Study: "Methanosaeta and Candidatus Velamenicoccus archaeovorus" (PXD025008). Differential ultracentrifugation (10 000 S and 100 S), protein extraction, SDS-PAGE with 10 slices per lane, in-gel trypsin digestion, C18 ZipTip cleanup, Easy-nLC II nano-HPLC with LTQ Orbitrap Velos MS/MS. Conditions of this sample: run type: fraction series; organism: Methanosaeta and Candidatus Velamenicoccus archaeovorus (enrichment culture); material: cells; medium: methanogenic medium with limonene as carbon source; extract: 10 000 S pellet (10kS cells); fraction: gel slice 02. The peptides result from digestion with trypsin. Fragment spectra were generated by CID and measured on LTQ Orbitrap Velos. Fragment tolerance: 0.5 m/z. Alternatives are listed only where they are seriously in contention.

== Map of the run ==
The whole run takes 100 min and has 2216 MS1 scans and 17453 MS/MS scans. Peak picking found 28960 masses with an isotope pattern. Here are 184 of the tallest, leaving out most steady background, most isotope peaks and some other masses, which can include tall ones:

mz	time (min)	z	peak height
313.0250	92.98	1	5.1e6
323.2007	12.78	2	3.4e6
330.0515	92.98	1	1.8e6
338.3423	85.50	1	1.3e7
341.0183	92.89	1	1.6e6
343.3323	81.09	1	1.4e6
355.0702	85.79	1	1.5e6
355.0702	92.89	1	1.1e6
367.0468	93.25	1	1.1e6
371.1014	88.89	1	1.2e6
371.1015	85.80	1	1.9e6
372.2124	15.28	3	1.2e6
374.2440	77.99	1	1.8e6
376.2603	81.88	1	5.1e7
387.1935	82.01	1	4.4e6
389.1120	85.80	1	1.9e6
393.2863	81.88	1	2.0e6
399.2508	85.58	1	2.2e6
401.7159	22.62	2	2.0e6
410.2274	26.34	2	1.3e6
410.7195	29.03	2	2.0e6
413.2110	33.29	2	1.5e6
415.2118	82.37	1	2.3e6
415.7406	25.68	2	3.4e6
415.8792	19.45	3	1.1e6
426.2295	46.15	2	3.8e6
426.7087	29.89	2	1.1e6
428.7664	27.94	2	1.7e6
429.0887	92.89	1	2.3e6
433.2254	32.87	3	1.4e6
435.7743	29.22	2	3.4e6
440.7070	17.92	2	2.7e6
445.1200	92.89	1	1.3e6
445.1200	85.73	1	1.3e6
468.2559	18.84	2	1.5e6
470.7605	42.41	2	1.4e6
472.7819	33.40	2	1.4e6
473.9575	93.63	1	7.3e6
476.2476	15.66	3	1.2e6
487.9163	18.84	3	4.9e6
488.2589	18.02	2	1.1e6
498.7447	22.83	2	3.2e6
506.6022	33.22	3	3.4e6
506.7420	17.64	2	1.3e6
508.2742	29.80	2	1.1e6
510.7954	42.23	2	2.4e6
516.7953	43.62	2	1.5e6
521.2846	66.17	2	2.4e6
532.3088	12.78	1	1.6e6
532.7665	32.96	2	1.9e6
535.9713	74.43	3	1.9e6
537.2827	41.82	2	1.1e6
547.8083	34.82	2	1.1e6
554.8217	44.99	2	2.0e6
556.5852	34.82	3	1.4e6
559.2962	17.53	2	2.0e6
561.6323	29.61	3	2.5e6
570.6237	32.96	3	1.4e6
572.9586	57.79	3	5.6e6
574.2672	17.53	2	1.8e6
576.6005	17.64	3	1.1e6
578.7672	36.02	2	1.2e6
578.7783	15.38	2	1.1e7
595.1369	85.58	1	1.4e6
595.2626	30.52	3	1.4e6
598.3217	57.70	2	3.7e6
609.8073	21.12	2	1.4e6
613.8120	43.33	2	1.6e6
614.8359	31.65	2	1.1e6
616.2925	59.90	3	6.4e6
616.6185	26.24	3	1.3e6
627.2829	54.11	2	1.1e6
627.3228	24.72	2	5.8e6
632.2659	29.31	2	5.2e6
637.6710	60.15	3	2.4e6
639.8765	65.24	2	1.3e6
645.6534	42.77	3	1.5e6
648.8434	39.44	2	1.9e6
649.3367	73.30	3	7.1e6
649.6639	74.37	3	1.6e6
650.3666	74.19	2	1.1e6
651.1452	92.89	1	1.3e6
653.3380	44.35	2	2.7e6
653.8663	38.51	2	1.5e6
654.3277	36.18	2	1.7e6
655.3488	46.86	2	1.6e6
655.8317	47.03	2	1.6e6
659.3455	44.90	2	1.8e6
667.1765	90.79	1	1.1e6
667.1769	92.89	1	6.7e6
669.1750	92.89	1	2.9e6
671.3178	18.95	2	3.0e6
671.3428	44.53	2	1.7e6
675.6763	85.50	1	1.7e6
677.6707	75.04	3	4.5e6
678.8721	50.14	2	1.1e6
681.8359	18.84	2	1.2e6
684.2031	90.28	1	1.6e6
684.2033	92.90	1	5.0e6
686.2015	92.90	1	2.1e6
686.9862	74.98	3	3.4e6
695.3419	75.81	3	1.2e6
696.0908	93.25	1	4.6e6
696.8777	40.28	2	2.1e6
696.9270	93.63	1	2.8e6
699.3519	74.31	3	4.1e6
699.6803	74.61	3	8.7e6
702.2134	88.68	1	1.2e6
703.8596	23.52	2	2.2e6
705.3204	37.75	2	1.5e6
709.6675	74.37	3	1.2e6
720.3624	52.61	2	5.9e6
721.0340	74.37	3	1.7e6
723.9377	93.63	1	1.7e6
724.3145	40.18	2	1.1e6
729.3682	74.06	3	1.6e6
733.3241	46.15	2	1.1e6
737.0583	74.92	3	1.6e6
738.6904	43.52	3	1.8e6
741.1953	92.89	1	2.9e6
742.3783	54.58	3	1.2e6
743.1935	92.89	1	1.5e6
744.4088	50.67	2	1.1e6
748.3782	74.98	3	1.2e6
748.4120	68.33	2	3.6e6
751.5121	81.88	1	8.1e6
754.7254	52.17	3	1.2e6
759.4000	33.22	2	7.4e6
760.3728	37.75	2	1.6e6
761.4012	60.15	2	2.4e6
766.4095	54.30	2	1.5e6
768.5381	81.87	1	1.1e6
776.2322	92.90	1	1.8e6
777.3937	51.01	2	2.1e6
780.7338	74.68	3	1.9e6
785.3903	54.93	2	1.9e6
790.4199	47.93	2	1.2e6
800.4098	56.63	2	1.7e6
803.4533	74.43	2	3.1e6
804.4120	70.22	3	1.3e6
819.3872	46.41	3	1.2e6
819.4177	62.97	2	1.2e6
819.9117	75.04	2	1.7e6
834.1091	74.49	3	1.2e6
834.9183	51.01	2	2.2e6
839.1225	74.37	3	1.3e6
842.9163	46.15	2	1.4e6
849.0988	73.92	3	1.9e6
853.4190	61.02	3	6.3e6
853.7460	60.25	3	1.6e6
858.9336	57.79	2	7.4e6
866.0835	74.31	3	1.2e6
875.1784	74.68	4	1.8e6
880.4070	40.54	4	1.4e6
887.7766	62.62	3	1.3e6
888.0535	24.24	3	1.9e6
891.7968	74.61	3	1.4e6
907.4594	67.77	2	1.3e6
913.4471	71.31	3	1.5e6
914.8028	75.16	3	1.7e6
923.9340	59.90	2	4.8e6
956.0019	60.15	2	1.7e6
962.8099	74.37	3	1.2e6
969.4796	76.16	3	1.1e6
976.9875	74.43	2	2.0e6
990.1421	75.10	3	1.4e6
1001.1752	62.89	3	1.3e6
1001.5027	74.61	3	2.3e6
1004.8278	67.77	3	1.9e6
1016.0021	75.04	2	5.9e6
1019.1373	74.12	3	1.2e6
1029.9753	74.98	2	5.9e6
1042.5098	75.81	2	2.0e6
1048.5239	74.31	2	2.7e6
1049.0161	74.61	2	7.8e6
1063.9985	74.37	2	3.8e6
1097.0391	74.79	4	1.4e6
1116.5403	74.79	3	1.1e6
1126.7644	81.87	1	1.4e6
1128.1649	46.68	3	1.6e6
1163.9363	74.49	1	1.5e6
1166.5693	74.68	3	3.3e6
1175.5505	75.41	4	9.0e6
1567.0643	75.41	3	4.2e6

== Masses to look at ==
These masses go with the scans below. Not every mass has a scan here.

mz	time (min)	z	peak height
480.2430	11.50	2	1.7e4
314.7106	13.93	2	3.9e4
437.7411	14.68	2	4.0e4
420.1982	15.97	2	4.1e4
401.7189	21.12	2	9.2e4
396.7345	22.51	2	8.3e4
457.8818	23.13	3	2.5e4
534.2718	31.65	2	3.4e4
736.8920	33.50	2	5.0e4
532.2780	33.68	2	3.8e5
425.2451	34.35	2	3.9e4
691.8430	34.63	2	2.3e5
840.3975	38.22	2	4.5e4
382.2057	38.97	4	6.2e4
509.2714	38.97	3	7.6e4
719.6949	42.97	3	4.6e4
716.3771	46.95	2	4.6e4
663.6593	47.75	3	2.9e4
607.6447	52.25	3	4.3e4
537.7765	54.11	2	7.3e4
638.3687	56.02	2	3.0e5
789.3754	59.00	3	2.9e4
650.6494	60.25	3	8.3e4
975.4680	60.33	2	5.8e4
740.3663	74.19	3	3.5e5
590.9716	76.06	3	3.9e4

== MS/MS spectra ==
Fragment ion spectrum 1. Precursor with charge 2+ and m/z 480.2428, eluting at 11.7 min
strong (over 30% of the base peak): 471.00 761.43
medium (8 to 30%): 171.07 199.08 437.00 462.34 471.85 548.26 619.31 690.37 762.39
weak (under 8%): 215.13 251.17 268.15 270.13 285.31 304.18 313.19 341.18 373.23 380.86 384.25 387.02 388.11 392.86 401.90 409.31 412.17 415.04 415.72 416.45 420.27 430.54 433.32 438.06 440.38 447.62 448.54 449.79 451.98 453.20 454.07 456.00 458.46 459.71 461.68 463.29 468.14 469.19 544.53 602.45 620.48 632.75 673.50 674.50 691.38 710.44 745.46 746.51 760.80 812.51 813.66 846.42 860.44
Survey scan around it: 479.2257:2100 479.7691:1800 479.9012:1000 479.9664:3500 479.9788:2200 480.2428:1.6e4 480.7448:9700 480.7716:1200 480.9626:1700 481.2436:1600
Ranked matches:
  VVAAADEER, probability 99%
Marked peaks: 171.07: a2, 199.08: b2, 270.13: b3, 313.19: a4, 341.18: b4, 412.17: b5, 433.32: y3, 471.00: prec-H2O²⁺, 548.26: y4, 619.31: y5, 620.48: y5 iso1, 690.37: y6, 691.38: y6 iso1, 761.43: y7, 762.39: y7 iso1

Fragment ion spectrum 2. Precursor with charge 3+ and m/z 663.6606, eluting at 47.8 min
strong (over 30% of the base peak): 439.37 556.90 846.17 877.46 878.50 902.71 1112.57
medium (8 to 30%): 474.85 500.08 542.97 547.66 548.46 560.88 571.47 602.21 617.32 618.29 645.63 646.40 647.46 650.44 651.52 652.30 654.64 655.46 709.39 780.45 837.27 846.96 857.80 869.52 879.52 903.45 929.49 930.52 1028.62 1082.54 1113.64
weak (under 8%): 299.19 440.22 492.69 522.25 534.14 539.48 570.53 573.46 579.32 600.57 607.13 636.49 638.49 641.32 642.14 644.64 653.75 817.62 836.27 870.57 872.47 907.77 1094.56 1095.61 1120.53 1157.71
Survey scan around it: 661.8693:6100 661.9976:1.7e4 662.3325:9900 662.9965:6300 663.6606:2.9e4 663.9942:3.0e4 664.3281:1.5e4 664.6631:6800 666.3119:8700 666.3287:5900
Ranked matches:
  GQIGDRELN(+0.98)GAPYDDLVR, probability 98%
Marked peaks: 299.19: b3, 439.37: y7²⁺, 474.85: y8²⁺, 492.69: b9²⁺, 556.90: b11²⁺, 560.88: y10²⁺, 602.21: y16³⁺, 617.32: y5, 618.29: y5 iso1, 780.45: y6, 817.62: y14²⁺, 846.17: y15²⁺, 869.52: b8, 870.57: b8 iso1, 877.46: y7, 878.50: y7 iso1, 902.71: y16²⁺, 1094.56: b11-H2O, 1095.61: b11-H2O iso1, 1112.57: b11, 1113.64: b11 iso1, 1120.53: y10

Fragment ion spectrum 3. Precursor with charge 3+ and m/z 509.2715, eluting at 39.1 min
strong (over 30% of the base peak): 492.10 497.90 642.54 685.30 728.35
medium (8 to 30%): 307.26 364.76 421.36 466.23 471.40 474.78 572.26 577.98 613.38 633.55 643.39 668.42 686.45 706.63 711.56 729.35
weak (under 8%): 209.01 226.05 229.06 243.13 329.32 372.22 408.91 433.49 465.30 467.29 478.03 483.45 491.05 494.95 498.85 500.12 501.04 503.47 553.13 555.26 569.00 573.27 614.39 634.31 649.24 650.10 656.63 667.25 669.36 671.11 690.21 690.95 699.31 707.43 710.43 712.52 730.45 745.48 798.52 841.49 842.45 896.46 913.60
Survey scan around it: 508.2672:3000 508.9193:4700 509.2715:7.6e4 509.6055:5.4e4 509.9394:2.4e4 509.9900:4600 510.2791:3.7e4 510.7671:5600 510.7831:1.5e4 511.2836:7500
Ranked matches:
  NKEEALIDFYRK, probability 99%
Marked peaks: 243.13: b2, 307.26: y4²⁺, 364.76: y5²⁺, 372.22: b3, 421.36: y6²⁺, 466.23: y3, 467.29: y3 iso1, 471.40: y11³⁺, 555.26: b5-NH3, 572.26: b5, 573.27: b5 iso1, 577.98: y9²⁺, 613.38: y4, 614.39: y4 iso1, 633.55: y10-H2O²⁺, 642.54: y10²⁺, 685.30: b6, 686.45: b6 iso1, 706.63: y11²⁺, 728.35: y5, 729.35: y5 iso1, 798.52: b7, 841.49: y6

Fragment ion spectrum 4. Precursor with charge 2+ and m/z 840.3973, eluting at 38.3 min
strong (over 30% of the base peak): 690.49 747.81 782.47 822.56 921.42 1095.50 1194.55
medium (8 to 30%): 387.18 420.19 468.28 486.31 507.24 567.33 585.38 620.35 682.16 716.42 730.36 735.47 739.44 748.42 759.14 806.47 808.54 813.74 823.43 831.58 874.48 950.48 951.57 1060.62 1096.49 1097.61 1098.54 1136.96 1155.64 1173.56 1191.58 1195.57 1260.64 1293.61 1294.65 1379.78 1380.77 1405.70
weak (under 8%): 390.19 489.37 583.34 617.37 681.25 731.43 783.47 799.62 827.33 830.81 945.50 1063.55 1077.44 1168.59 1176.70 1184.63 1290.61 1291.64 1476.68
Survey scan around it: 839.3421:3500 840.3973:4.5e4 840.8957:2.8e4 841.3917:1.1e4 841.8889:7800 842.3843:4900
Ranked matches:
  TADVVVC(+71.04)DADLSGSTR, probability 99%
Marked peaks: 387.18: b4, 420.19: y4, 468.28: b5-H2O, 486.31: b5, 489.37: y5-H2O, 507.24: y5, 567.33: b6-H2O, 585.38: b6, 620.35: y6, 735.47: y7, 806.47: y8, 831.58: prec-H2O²⁺, 874.48: b8, 921.42: y9, 945.50: b9, 1060.62: b10, 1077.44: y10-H2O, 1095.50: y10, 1096.49: y10 iso1, 1155.64: b11-H2O, 1173.56: b11, 1176.70: y11-H2O, 1194.55: y11, 1195.57: y11 iso1, 1260.64: b12, 1293.61: y12, 1294.65: y12 iso1

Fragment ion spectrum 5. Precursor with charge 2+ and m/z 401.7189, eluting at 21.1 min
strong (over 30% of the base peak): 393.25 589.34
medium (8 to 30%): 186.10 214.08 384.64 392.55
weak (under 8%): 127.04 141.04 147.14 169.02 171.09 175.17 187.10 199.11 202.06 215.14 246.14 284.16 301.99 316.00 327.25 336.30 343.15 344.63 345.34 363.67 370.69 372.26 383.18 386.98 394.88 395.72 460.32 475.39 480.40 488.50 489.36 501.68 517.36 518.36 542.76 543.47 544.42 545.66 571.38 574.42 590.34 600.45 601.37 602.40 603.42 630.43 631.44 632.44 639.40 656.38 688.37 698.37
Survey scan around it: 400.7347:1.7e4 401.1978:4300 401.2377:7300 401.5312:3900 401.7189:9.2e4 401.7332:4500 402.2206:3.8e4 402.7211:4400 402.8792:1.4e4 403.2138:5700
Ranked matches:
  NVEDVVK, probability 98%
Marked peaks: 186.10: a2, 214.08: b2, 392.55: prec-H2O²⁺, 460.32: y4, 571.38: y5-H2O, 589.34: y5, 590.34: y5 iso1, 688.37: y6

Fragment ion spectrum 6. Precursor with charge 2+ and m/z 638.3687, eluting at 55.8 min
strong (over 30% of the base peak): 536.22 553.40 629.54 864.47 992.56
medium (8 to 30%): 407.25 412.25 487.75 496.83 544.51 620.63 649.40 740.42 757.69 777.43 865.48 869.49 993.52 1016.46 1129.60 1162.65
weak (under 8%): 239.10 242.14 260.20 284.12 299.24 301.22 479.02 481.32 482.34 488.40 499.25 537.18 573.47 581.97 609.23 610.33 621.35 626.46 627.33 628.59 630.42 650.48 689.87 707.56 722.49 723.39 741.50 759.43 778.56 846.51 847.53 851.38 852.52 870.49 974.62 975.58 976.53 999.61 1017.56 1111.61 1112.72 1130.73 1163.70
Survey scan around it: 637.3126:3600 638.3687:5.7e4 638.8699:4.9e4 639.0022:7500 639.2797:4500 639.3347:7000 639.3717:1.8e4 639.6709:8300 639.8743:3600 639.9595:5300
Ranked matches:
  LGLQSQIEFLK, probability 99%
Marked peaks: 242.14: y2-H2O, 260.20: y2, 284.12: b3, 407.25: y3, 412.25: b4, 481.32: b5-H2O, 487.75: y8-H2O²⁺, 496.83: y8²⁺, 499.25: b5, 536.22: y4, 537.18: y4 iso1, 544.51: y9-H2O²⁺, 553.40: y9²⁺, 609.23: b6-H2O, 610.33: b6-NH3, 627.33: b6, 629.54: prec-H2O²⁺, 649.40: y5, 650.48: y5 iso1, 722.49: b7-H2O, 723.39: b7-NH3, 740.42: b7, 741.50: b7 iso1, 759.43: y6-H2O, 777.43: y6, 778.56: y6 iso1, 846.51: y7-H2O, 851.38: b8-H2O, 864.47: y7, 865.48: y7 iso1, 869.49: b8, 870.49: b8 iso1, 974.62: y8-H2O, 975.58: y8-NH3, 976.53: y8-NH3 iso1, 992.56: y8, 993.52: y8 iso1, 1016.46: b9, 1017.56: b9 iso1, 1111.61: b10-H2O, 1129.60: b10, 1130.73: b10 iso1, 1162.65: y10, 1163.70: y10 iso1

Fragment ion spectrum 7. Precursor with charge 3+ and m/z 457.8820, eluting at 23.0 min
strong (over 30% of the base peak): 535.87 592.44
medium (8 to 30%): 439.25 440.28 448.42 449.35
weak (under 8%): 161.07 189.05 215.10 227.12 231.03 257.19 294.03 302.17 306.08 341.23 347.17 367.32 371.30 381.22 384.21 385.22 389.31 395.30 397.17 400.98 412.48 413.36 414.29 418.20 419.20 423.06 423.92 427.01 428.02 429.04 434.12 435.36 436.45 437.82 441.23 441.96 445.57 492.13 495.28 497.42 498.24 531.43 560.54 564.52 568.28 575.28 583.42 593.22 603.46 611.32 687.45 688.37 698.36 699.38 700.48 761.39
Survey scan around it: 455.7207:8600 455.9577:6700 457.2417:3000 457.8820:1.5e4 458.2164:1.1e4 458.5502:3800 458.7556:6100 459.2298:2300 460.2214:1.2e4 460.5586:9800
Ranked matches:
  GMISDKEIGM(+15.99)M(+15.99)K, probability 99%
Marked peaks: 161.07: a2, 189.05: b2, 302.17: b3, 437.82: b8²⁺, 439.25: y11³⁺, 498.24: y4, 535.87: y9²⁺, 583.42: y10-H2O²⁺, 592.44: y10²⁺, 761.39: b7

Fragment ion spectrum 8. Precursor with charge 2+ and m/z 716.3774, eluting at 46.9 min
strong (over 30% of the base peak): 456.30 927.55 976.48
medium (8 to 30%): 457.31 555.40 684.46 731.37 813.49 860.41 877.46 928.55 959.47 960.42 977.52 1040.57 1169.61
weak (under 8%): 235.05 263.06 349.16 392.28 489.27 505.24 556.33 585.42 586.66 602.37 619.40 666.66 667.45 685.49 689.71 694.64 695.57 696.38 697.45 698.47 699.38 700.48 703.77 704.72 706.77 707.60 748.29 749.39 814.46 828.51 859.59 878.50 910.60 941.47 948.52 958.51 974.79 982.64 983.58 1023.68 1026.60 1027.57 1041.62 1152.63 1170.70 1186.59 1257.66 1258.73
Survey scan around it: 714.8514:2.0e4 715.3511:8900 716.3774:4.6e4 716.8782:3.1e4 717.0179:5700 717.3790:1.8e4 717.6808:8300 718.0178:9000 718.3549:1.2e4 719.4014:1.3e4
Ranked matches:
  VYELNEEVPLAR, probability 99%
Marked peaks: 263.06: b2, 392.28: b3, 456.30: y4, 457.31: y4 iso1, 505.24: b4, 555.40: y5, 556.33: y5 iso1, 585.42: y10²⁺, 602.37: b5-NH3, 619.40: b5, 667.45: y6-NH3, 684.46: y6, 685.49: y6 iso1, 731.37: b6-NH3, 748.29: b6, 749.39: b6 iso1, 813.49: y7, 814.46: y7 iso1, 860.41: b7-NH3, 877.46: b7, 878.50: b7 iso1, 927.55: y8, 928.55: y8 iso1, 948.52: a8, 958.51: b8-H2O, 959.47: b8-NH3, 960.42: b8-NH3 iso1, 976.48: b8, 977.52: b8 iso1, 1040.57: y9, 1041.62: y9 iso1, 1152.63: y10-NH3, 1169.61: y10, 1170.70: y10 iso1, 1186.59: b10, 1257.66: b11, 1258.73: b11 iso1

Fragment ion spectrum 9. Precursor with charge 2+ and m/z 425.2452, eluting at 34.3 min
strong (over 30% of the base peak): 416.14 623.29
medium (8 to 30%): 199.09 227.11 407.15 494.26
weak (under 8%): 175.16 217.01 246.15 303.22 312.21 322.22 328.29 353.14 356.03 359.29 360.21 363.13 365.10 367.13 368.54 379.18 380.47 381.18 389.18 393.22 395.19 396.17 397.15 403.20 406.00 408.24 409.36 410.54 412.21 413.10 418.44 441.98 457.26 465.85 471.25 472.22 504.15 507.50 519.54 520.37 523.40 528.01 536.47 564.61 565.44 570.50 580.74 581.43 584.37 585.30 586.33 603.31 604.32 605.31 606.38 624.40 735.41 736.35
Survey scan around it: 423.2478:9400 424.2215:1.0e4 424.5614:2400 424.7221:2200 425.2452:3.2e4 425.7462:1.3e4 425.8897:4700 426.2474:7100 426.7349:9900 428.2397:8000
Ranked matches:
  ILETAFR, probability 99%
Marked peaks: 199.09: a2, 227.11: b2, 322.22: y2, 393.22: y3, 416.14: prec-H2O²⁺, 457.26: b4, 494.26: y4, 605.31: y5-H2O, 606.38: y5-H2O iso1, 623.29: y5, 624.40: y5 iso1, 736.35: y6

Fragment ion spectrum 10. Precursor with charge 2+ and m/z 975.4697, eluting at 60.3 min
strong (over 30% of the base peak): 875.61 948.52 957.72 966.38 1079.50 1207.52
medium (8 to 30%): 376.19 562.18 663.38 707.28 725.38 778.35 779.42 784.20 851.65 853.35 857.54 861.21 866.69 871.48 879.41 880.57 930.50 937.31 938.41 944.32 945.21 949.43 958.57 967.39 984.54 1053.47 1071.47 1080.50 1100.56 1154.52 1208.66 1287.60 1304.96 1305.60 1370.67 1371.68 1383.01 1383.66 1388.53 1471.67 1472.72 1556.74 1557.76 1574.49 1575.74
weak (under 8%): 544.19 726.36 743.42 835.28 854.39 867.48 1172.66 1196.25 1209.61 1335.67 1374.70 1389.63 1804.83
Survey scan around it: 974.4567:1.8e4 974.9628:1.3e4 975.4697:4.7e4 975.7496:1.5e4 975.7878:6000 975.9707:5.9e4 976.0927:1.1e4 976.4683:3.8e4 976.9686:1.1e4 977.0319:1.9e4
Ranked matches:
  TVFMTYQISTDTWTQK, probability 99%
Marked peaks: 376.19: y3, 544.19: y4-H2O, 562.18: y4 or b5-H2O, 663.38: y5, 725.38: b6-H2O, 726.36: b6-H2O iso1, 743.42: b6, 778.35: y6, 779.42: y6 iso1, 853.35: b7-H2O, 871.48: b7, 875.61: y14²⁺, 879.41: y7, 880.57: y7 iso1, 966.38: y8, 984.54: b8, 1053.47: b9-H2O, 1071.47: b9, 1079.50: y9, 1080.50: y9 iso1, 1154.52: b10-H2O, 1172.66: b10, 1207.52: y10, 1208.66: y10 iso1, 1287.60: b11, 1370.67: y11, 1371.68: y11 iso1, 1388.53: b12, 1389.63: b12 iso1, 1471.67: y12, 1472.72: y12 iso1, 1556.74: b13-H2O, 1557.76: b13-H2O iso1

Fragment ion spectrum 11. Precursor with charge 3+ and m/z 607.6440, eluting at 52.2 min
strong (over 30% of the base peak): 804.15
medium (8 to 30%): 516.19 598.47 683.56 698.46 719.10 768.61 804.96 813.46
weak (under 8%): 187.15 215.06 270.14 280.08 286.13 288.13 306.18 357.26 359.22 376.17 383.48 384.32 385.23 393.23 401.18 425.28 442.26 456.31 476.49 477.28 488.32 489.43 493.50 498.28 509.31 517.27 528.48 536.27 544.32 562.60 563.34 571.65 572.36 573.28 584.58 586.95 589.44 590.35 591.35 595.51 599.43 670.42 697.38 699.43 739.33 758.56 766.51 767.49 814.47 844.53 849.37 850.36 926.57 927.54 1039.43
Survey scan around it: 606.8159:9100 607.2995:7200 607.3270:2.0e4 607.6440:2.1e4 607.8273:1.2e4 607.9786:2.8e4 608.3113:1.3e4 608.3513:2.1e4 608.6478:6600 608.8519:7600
Ranked matches:
  TIAVAGLAFKPDTDDMR, probability 99%
Marked peaks: 187.15: a2, 215.06: b2, 288.13: y2-H2O, 425.28: y7²⁺, 489.43: y8²⁺, 598.47: y10²⁺, 683.56: y12²⁺, 719.10: y13²⁺, 768.61: y14²⁺, 804.15: y15²⁺, 849.37: y7, 850.36: y7 iso1

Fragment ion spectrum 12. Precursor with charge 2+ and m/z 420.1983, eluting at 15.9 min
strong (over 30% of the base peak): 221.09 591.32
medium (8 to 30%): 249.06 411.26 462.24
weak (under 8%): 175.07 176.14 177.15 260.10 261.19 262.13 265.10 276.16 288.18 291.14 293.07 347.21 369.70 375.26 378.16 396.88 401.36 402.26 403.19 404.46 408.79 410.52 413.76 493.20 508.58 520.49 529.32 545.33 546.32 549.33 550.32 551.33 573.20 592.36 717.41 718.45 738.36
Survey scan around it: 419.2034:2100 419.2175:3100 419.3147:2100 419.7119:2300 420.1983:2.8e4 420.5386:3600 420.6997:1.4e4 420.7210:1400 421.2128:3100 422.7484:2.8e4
Ranked matches:
  TFEDATR, probability 99%
Marked peaks: 221.09: a2, 249.06: b2, 347.21: y3, 369.70: y6²⁺, 378.16: b3, 411.26: prec-H2O²⁺, 462.24: y4, 493.20: b4, 573.20: y5-H2O, 591.32: y5, 592.36: y5 iso1, 738.36: y6

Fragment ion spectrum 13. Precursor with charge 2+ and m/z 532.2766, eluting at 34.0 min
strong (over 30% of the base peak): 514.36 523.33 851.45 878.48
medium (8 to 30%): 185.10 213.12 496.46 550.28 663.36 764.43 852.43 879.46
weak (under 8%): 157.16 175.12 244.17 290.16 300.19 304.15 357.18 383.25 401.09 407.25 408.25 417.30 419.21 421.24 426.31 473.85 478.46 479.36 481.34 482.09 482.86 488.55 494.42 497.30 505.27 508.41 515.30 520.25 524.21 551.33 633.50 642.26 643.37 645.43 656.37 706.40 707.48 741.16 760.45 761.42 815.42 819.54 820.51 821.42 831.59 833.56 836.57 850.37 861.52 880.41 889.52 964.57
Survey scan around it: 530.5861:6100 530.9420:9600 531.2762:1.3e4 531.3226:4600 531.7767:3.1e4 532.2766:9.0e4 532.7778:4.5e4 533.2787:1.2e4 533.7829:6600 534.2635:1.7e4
Ranked matches:
  VLSTLEMDR, probability 99%
Marked peaks: 157.16: y1-H2O, 175.12: y1, 185.10: a2, 213.12: b2, 290.16: y2, 300.19: b3, 383.25: b4-H2O, 421.24: y3, 426.31: y7²⁺, 496.46: b5-H2O, 497.30: b5-H2O iso1, 514.36: b5, 515.30: b5 iso1, 523.33: prec-H2O²⁺, 550.28: y4, 551.33: y4 iso1, 643.37: b6, 645.43: y5-H2O, 663.36: y5, 764.43: y6, 851.45: y7, 852.43: y7 iso1, 889.52: b8

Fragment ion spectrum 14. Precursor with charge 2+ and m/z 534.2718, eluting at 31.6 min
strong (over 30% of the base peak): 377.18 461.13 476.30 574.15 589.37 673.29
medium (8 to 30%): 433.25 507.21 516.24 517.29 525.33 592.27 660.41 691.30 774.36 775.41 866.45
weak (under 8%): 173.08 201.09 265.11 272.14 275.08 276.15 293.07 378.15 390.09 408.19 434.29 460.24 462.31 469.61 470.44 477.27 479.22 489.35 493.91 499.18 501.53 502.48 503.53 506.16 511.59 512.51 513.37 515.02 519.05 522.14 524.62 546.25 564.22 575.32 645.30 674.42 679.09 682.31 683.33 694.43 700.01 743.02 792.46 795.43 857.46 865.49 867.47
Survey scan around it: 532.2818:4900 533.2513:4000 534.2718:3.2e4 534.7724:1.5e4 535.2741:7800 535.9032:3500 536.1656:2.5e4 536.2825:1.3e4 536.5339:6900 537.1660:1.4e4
Ranked matches:
  EYDALVTTR, probability 99%
Marked peaks: 265.11: a2, 275.08: b2-H2O, 276.15: y2, 293.07: b2, 377.18: y3, 378.15: y3 iso1, 390.09: b3-H2O, 408.19: b3, 461.13: b4-H2O, 462.31: b4-H2O iso1, 476.30: y4, 477.27: y4 iso1, 479.22: b4, 525.33: prec-H2O²⁺, 564.22: a5, 574.15: b5-H2O, 575.32: b5-H2O iso1, 589.37: y5, 592.27: b5, 660.41: y6, 673.29: b6-H2O, 674.42: b6-H2O iso1, 691.30: b6, 774.36: b7-H2O, 775.41: y7, 792.46: b7

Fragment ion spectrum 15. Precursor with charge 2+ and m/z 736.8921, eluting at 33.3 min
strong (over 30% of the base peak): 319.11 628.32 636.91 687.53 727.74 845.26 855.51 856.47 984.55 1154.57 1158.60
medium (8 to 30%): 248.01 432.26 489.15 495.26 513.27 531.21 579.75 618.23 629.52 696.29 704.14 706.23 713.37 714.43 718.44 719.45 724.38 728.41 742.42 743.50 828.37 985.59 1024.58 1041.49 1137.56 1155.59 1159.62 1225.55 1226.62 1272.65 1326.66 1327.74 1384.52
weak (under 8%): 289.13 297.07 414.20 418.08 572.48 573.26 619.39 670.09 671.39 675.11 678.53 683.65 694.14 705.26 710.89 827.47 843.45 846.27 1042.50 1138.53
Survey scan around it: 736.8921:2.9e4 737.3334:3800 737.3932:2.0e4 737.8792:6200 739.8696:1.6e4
Ranked matches:
  VTNC(+71.04)EINPVIATK, probability 99%
Marked peaks: 248.01: y2, 297.07: b3-H2O, 319.11: y3, 414.20: y4-H2O, 432.26: y4, 489.15: b4, 513.27: y5-H2O, 531.21: y5, 579.75: y10²⁺, 618.23: b5, 619.39: b5 iso1, 628.32: y6, 629.52: y6 iso1, 636.91: y11²⁺, 678.53: y12-H2O²⁺, 687.53: y12²⁺, 713.37: b6-H2O, 724.38: y7-H2O, 727.74: prec-H2O²⁺, 742.42: y7, 743.50: y7 iso1, 827.47: b7-H2O, 828.37: b7-NH3, 845.26: b7, 846.27: b7 iso1, 855.51: y8, 856.47: y8 iso1, 984.55: y9, 985.59: y9 iso1, 1041.49: b9, 1042.50: b9 iso1, 1137.56: b10-NH3, 1138.53: b10-NH3 iso1, 1154.57: b10, 1155.59: b10 iso1, 1158.60: y10, 1159.62: y10 iso1, 1225.55: b11, 1226.62: b11 iso1, 1272.65: y11, 1326.66: b12

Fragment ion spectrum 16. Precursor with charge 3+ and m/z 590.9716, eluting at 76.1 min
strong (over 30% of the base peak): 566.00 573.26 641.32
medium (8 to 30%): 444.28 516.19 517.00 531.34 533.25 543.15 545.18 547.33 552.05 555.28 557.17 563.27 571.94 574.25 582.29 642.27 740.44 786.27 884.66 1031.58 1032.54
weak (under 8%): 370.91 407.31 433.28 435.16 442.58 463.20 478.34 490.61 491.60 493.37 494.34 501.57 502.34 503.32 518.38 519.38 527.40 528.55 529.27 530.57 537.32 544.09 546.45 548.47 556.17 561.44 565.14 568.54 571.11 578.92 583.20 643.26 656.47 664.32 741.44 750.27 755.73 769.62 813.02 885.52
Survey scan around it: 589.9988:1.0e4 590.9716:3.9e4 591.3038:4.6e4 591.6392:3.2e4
Ranked matches:
  AEIKDVLDFVFDTMK, probability 99%
Marked peaks: 444.28: y7²⁺, 494.34: y4, 516.19: b9²⁺, 566.00: b10²⁺, 641.32: y5, 642.27: y5 iso1, 740.44: y6, 741.44: y6 iso1, 769.62: b7, 786.27: y13²⁺, 813.02: b14²⁺, 1031.58: b9, 1032.54: b9 iso1

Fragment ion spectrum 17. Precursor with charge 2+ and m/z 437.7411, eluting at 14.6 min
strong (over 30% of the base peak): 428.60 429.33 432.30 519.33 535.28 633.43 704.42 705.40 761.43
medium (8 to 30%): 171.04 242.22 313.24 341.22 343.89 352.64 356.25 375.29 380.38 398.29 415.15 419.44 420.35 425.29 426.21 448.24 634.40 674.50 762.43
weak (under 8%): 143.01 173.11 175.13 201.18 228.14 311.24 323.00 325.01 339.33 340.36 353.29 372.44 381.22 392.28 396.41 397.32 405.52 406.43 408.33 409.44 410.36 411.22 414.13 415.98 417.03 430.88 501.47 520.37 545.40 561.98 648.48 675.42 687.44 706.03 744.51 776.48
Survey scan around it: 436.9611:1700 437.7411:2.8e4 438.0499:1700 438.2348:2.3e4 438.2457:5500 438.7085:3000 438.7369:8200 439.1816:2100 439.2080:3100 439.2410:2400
Ranked matches:
  IGANSGSLR, probability 99%
Marked peaks: 171.04: b2, 175.13: y1, 242.22: b3, 343.89: y7-H2O²⁺, 352.64: y7²⁺, 356.25: b4, 375.29: y3, 425.29: b5-H2O, 426.21: b5-NH3, 428.60: prec-H2O²⁺, 432.30: y4, 519.33: y5, 520.37: y5 iso1, 633.43: y6, 634.40: y6 iso1, 687.44: y7-NH3, 704.42: y7, 744.51: y8-NH3, 761.43: y8, 762.43: y8 iso1

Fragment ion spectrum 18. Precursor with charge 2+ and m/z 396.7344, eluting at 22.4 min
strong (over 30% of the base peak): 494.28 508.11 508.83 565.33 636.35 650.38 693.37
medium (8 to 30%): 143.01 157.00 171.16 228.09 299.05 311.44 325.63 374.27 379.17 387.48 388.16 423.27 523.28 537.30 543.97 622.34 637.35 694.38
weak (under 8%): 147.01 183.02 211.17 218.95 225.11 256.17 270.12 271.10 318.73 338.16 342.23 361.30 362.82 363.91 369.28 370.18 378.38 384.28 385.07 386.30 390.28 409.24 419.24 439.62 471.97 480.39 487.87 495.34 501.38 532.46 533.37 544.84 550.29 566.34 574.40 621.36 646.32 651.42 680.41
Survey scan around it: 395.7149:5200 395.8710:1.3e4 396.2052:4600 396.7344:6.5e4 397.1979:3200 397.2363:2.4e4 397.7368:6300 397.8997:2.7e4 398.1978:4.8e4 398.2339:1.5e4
Ranked matches:
  VGAAAYLK, probability 99%
Marked peaks: 147.01: y1, 157.00: b2, 228.09: b3, 299.05: b4, 342.23: a5, 370.18: b5, 423.27: y3, 494.28: y4, 495.34: y4 iso1, 565.33: y5, 566.34: y5 iso1, 636.35: y6, 637.35: y6 iso1, 646.32: b7, 693.37: y7, 694.38: y7 iso1

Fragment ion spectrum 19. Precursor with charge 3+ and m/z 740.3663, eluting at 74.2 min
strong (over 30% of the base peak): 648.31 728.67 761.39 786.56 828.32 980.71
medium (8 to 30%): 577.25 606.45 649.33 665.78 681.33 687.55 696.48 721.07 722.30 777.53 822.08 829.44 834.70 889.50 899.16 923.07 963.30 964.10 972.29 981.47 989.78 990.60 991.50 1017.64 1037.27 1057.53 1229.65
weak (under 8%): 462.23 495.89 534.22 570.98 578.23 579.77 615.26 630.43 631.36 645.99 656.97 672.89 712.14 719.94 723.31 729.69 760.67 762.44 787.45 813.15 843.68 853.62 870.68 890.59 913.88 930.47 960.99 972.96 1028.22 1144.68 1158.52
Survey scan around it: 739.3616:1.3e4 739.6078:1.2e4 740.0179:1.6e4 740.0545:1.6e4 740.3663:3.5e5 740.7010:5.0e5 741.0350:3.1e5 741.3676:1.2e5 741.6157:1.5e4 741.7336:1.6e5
Ranked matches:
  LQYEFFTQTATQLADSVEK, probability 99%
Marked peaks: 462.23: y4, 495.89: y9²⁺, 534.22: b4, 577.25: y5, 578.23: y5 iso1, 579.77: b9²⁺, 606.45: b10-H2O²⁺, 615.26: b10²⁺, 631.36: y6-NH3, 645.99: y12²⁺, 648.31: y6, 649.33: y6 iso1, 665.78: b11²⁺, 681.33: b5, 687.55: y13-H2O²⁺, 696.48: y13²⁺, 721.07: b12-H2O²⁺, 761.39: y7, 762.44: y7 iso1, 777.53: b13-H2O²⁺, 786.56: b13²⁺, 822.08: b14²⁺, 828.32: b6, 829.44: b6 iso1, 889.50: y8, 890.59: y8 iso1, 899.16: y16-H2O²⁺, 913.88: b16-H2O²⁺, 923.07: b16²⁺, 980.71: y17-H2O²⁺, 989.78: y17²⁺, 1037.27: b18²⁺, 1057.53: b8, 1158.52: b9, 1229.65: b10

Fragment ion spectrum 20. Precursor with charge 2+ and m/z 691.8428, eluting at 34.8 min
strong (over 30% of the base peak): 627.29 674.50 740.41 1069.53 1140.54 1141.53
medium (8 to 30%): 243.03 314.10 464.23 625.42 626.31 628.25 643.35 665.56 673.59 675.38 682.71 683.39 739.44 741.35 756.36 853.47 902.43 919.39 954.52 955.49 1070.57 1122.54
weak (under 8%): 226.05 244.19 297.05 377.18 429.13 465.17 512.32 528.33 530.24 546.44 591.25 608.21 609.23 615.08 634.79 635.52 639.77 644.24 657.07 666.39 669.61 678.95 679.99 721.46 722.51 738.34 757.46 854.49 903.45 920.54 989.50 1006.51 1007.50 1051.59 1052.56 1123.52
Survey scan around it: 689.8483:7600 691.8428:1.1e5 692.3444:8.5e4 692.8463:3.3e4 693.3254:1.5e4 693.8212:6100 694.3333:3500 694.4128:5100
Ranked matches:
  NQADTLIYSTEK, probability 99%
Marked peaks: 226.05: b2-NH3, 243.03: b2, 297.05: b3-NH3, 314.10: b3, 377.18: y3, 429.13: b4, 464.23: y4, 465.17: y4 iso1, 512.32: b5-H2O, 530.24: b5, 609.23: y5-H2O, 626.31: b6-NH3, 627.29: y5, 628.25: y5 iso1, 634.79: y11²⁺, 643.35: b6, 644.24: b6 iso1, 682.71: prec-H2O²⁺, 738.34: b7-H2O, 739.44: b7-NH3, 740.41: y6, 741.35: y6 iso1, 756.36: b7, 757.46: b7 iso1, 853.47: y7, 854.49: y7 iso1, 902.43: b8-NH3, 903.45: b8-NH3 iso1, 919.39: b8, 920.54: b8 iso1, 954.52: y8, 955.49: y8 iso1, 989.50: b9-NH3, 1006.51: b9, 1007.50: b9 iso1, 1051.59: y9-H2O, 1069.53: y9, 1070.57: y9 iso1, 1122.54: y10-H2O, 1140.54: y10, 1141.53: y10 iso1

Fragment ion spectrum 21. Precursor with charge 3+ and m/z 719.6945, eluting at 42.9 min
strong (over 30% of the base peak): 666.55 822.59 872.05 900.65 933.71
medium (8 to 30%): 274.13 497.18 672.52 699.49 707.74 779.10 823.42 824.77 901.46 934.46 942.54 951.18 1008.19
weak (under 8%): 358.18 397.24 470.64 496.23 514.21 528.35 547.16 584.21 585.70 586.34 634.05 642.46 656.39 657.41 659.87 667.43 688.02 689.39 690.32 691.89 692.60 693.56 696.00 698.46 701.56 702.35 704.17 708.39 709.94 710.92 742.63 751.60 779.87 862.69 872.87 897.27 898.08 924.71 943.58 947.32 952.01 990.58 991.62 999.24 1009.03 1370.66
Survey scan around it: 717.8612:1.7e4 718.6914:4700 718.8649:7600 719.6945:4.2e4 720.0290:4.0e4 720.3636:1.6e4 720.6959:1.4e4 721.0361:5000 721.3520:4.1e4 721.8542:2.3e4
Ranked matches:
  AANTGVSC(+71.04)VIDDAGRPVADVR, probability 99%
Marked peaks: 274.13: y2, 358.18: b4, 397.24: b5-H2O, 496.23: b6-H2O, 497.18: b6-NH3, 514.21: b6, 528.35: y10²⁺, 584.21: b7-NH3, 585.70: y11²⁺, 642.46: y12²⁺, 656.39: y6, 657.41: y6 iso1, 666.55: y19-H2O³⁺, 672.52: y19³⁺, 691.89: y13²⁺, 751.60: b15²⁺, 779.10: y14²⁺, 822.59: y15²⁺, 872.05: y16²⁺, 900.65: y17²⁺, 933.71: b19-H2O²⁺, 942.54: b19²⁺, 951.18: y18²⁺, 1008.19: y19²⁺

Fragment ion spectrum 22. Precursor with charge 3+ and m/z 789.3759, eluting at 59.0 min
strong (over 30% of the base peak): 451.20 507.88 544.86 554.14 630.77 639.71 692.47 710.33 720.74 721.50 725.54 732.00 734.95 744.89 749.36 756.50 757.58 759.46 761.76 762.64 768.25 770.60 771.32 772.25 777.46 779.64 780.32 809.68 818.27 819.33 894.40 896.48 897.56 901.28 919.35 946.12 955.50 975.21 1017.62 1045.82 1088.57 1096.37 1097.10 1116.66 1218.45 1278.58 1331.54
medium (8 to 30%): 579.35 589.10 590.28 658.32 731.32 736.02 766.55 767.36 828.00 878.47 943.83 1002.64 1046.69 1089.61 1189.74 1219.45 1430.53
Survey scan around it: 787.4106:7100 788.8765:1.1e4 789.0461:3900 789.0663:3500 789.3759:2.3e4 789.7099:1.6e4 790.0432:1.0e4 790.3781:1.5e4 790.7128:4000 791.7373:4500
Ranked matches:
  HGQSIDTSM(+15.99)GFTPLEGLVM(+15.99)GTR, probability 99%
Marked peaks: 579.35: y5, 589.10: b11²⁺, 639.71: b12²⁺, 692.47: y6, 731.32: y7-H2O, 744.89: b14²⁺, 749.36: y7, 771.32: y14²⁺, 809.68: b15²⁺, 878.47: y8, 894.40: b17²⁺, 943.83: b18²⁺, 1017.62: b19²⁺, 1045.82: b20²⁺, 1088.57: y10, 1089.61: y10 iso1, 1096.37: b21²⁺, 1189.74: y11, 1278.58: b12

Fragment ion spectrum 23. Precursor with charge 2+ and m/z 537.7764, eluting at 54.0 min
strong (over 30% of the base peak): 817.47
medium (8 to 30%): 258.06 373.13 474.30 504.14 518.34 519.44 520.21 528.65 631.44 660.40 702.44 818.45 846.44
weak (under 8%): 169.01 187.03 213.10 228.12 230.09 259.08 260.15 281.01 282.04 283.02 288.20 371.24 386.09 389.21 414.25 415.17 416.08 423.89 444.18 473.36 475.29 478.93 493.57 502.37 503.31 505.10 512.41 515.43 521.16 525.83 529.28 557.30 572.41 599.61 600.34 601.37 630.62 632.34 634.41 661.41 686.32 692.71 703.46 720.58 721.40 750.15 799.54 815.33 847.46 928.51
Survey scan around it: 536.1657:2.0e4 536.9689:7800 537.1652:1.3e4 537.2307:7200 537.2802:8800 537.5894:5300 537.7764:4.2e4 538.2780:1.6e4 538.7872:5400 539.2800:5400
Ranked matches:
  AWDALEELK, probability 99%
Marked peaks: 230.09: a2, 258.06: b2, 371.24: y3-H2O, 373.13: b3, 389.21: y3, 444.18: b4, 502.37: y8²⁺, 518.34: y4, 528.65: prec-H2O²⁺, 557.30: b5, 631.44: y5, 632.34: y5 iso1, 686.32: b6, 702.44: y6, 703.46: y6 iso1, 815.33: b7, 817.47: y7, 818.45: y7 iso1, 928.51: b8

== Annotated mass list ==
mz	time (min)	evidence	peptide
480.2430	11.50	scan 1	VVAAADEER
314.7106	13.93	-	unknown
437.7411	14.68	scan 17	IGANSGSLR
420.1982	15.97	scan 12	TFEDATR
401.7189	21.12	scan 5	NVEDVVK
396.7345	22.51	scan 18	VGAAAYLK
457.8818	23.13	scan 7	GMISDKEIGM(+15.99)M(+15.99)K
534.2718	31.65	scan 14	EYDALVTTR
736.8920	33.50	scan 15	VTNC(+71.04)EINPVIATK
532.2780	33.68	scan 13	VLSTLEMDR
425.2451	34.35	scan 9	ILETAFR
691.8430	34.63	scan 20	NQADTLIYSTEK
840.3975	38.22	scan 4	TADVVVC(+71.04)DADLSGSTR
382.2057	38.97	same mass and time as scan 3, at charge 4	NKEEALIDFYRK
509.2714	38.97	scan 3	NKEEALIDFYRK
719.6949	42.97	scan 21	AANTGVSC(+71.04)VIDDAGRPVADVR
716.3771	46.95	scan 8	VYELNEEVPLAR
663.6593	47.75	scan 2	GQIGDRELN(+0.98)GAPYDDLVR
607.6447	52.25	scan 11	TIAVAGLAFKPDTDDMR
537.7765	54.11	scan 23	AWDALEELK
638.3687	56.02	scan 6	LGLQSQIEFLK
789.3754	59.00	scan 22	HGQSIDTSM(+15.99)GFTPLEGLVM(+15.99)GTR
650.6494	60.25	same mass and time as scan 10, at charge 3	TVFMTYQISTDTWTQK
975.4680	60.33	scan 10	TVFMTYQISTDTWTQK
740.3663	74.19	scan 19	LQYEFFTQTATQLADSVEK
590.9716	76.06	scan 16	AEIKDVLDFVFDTMK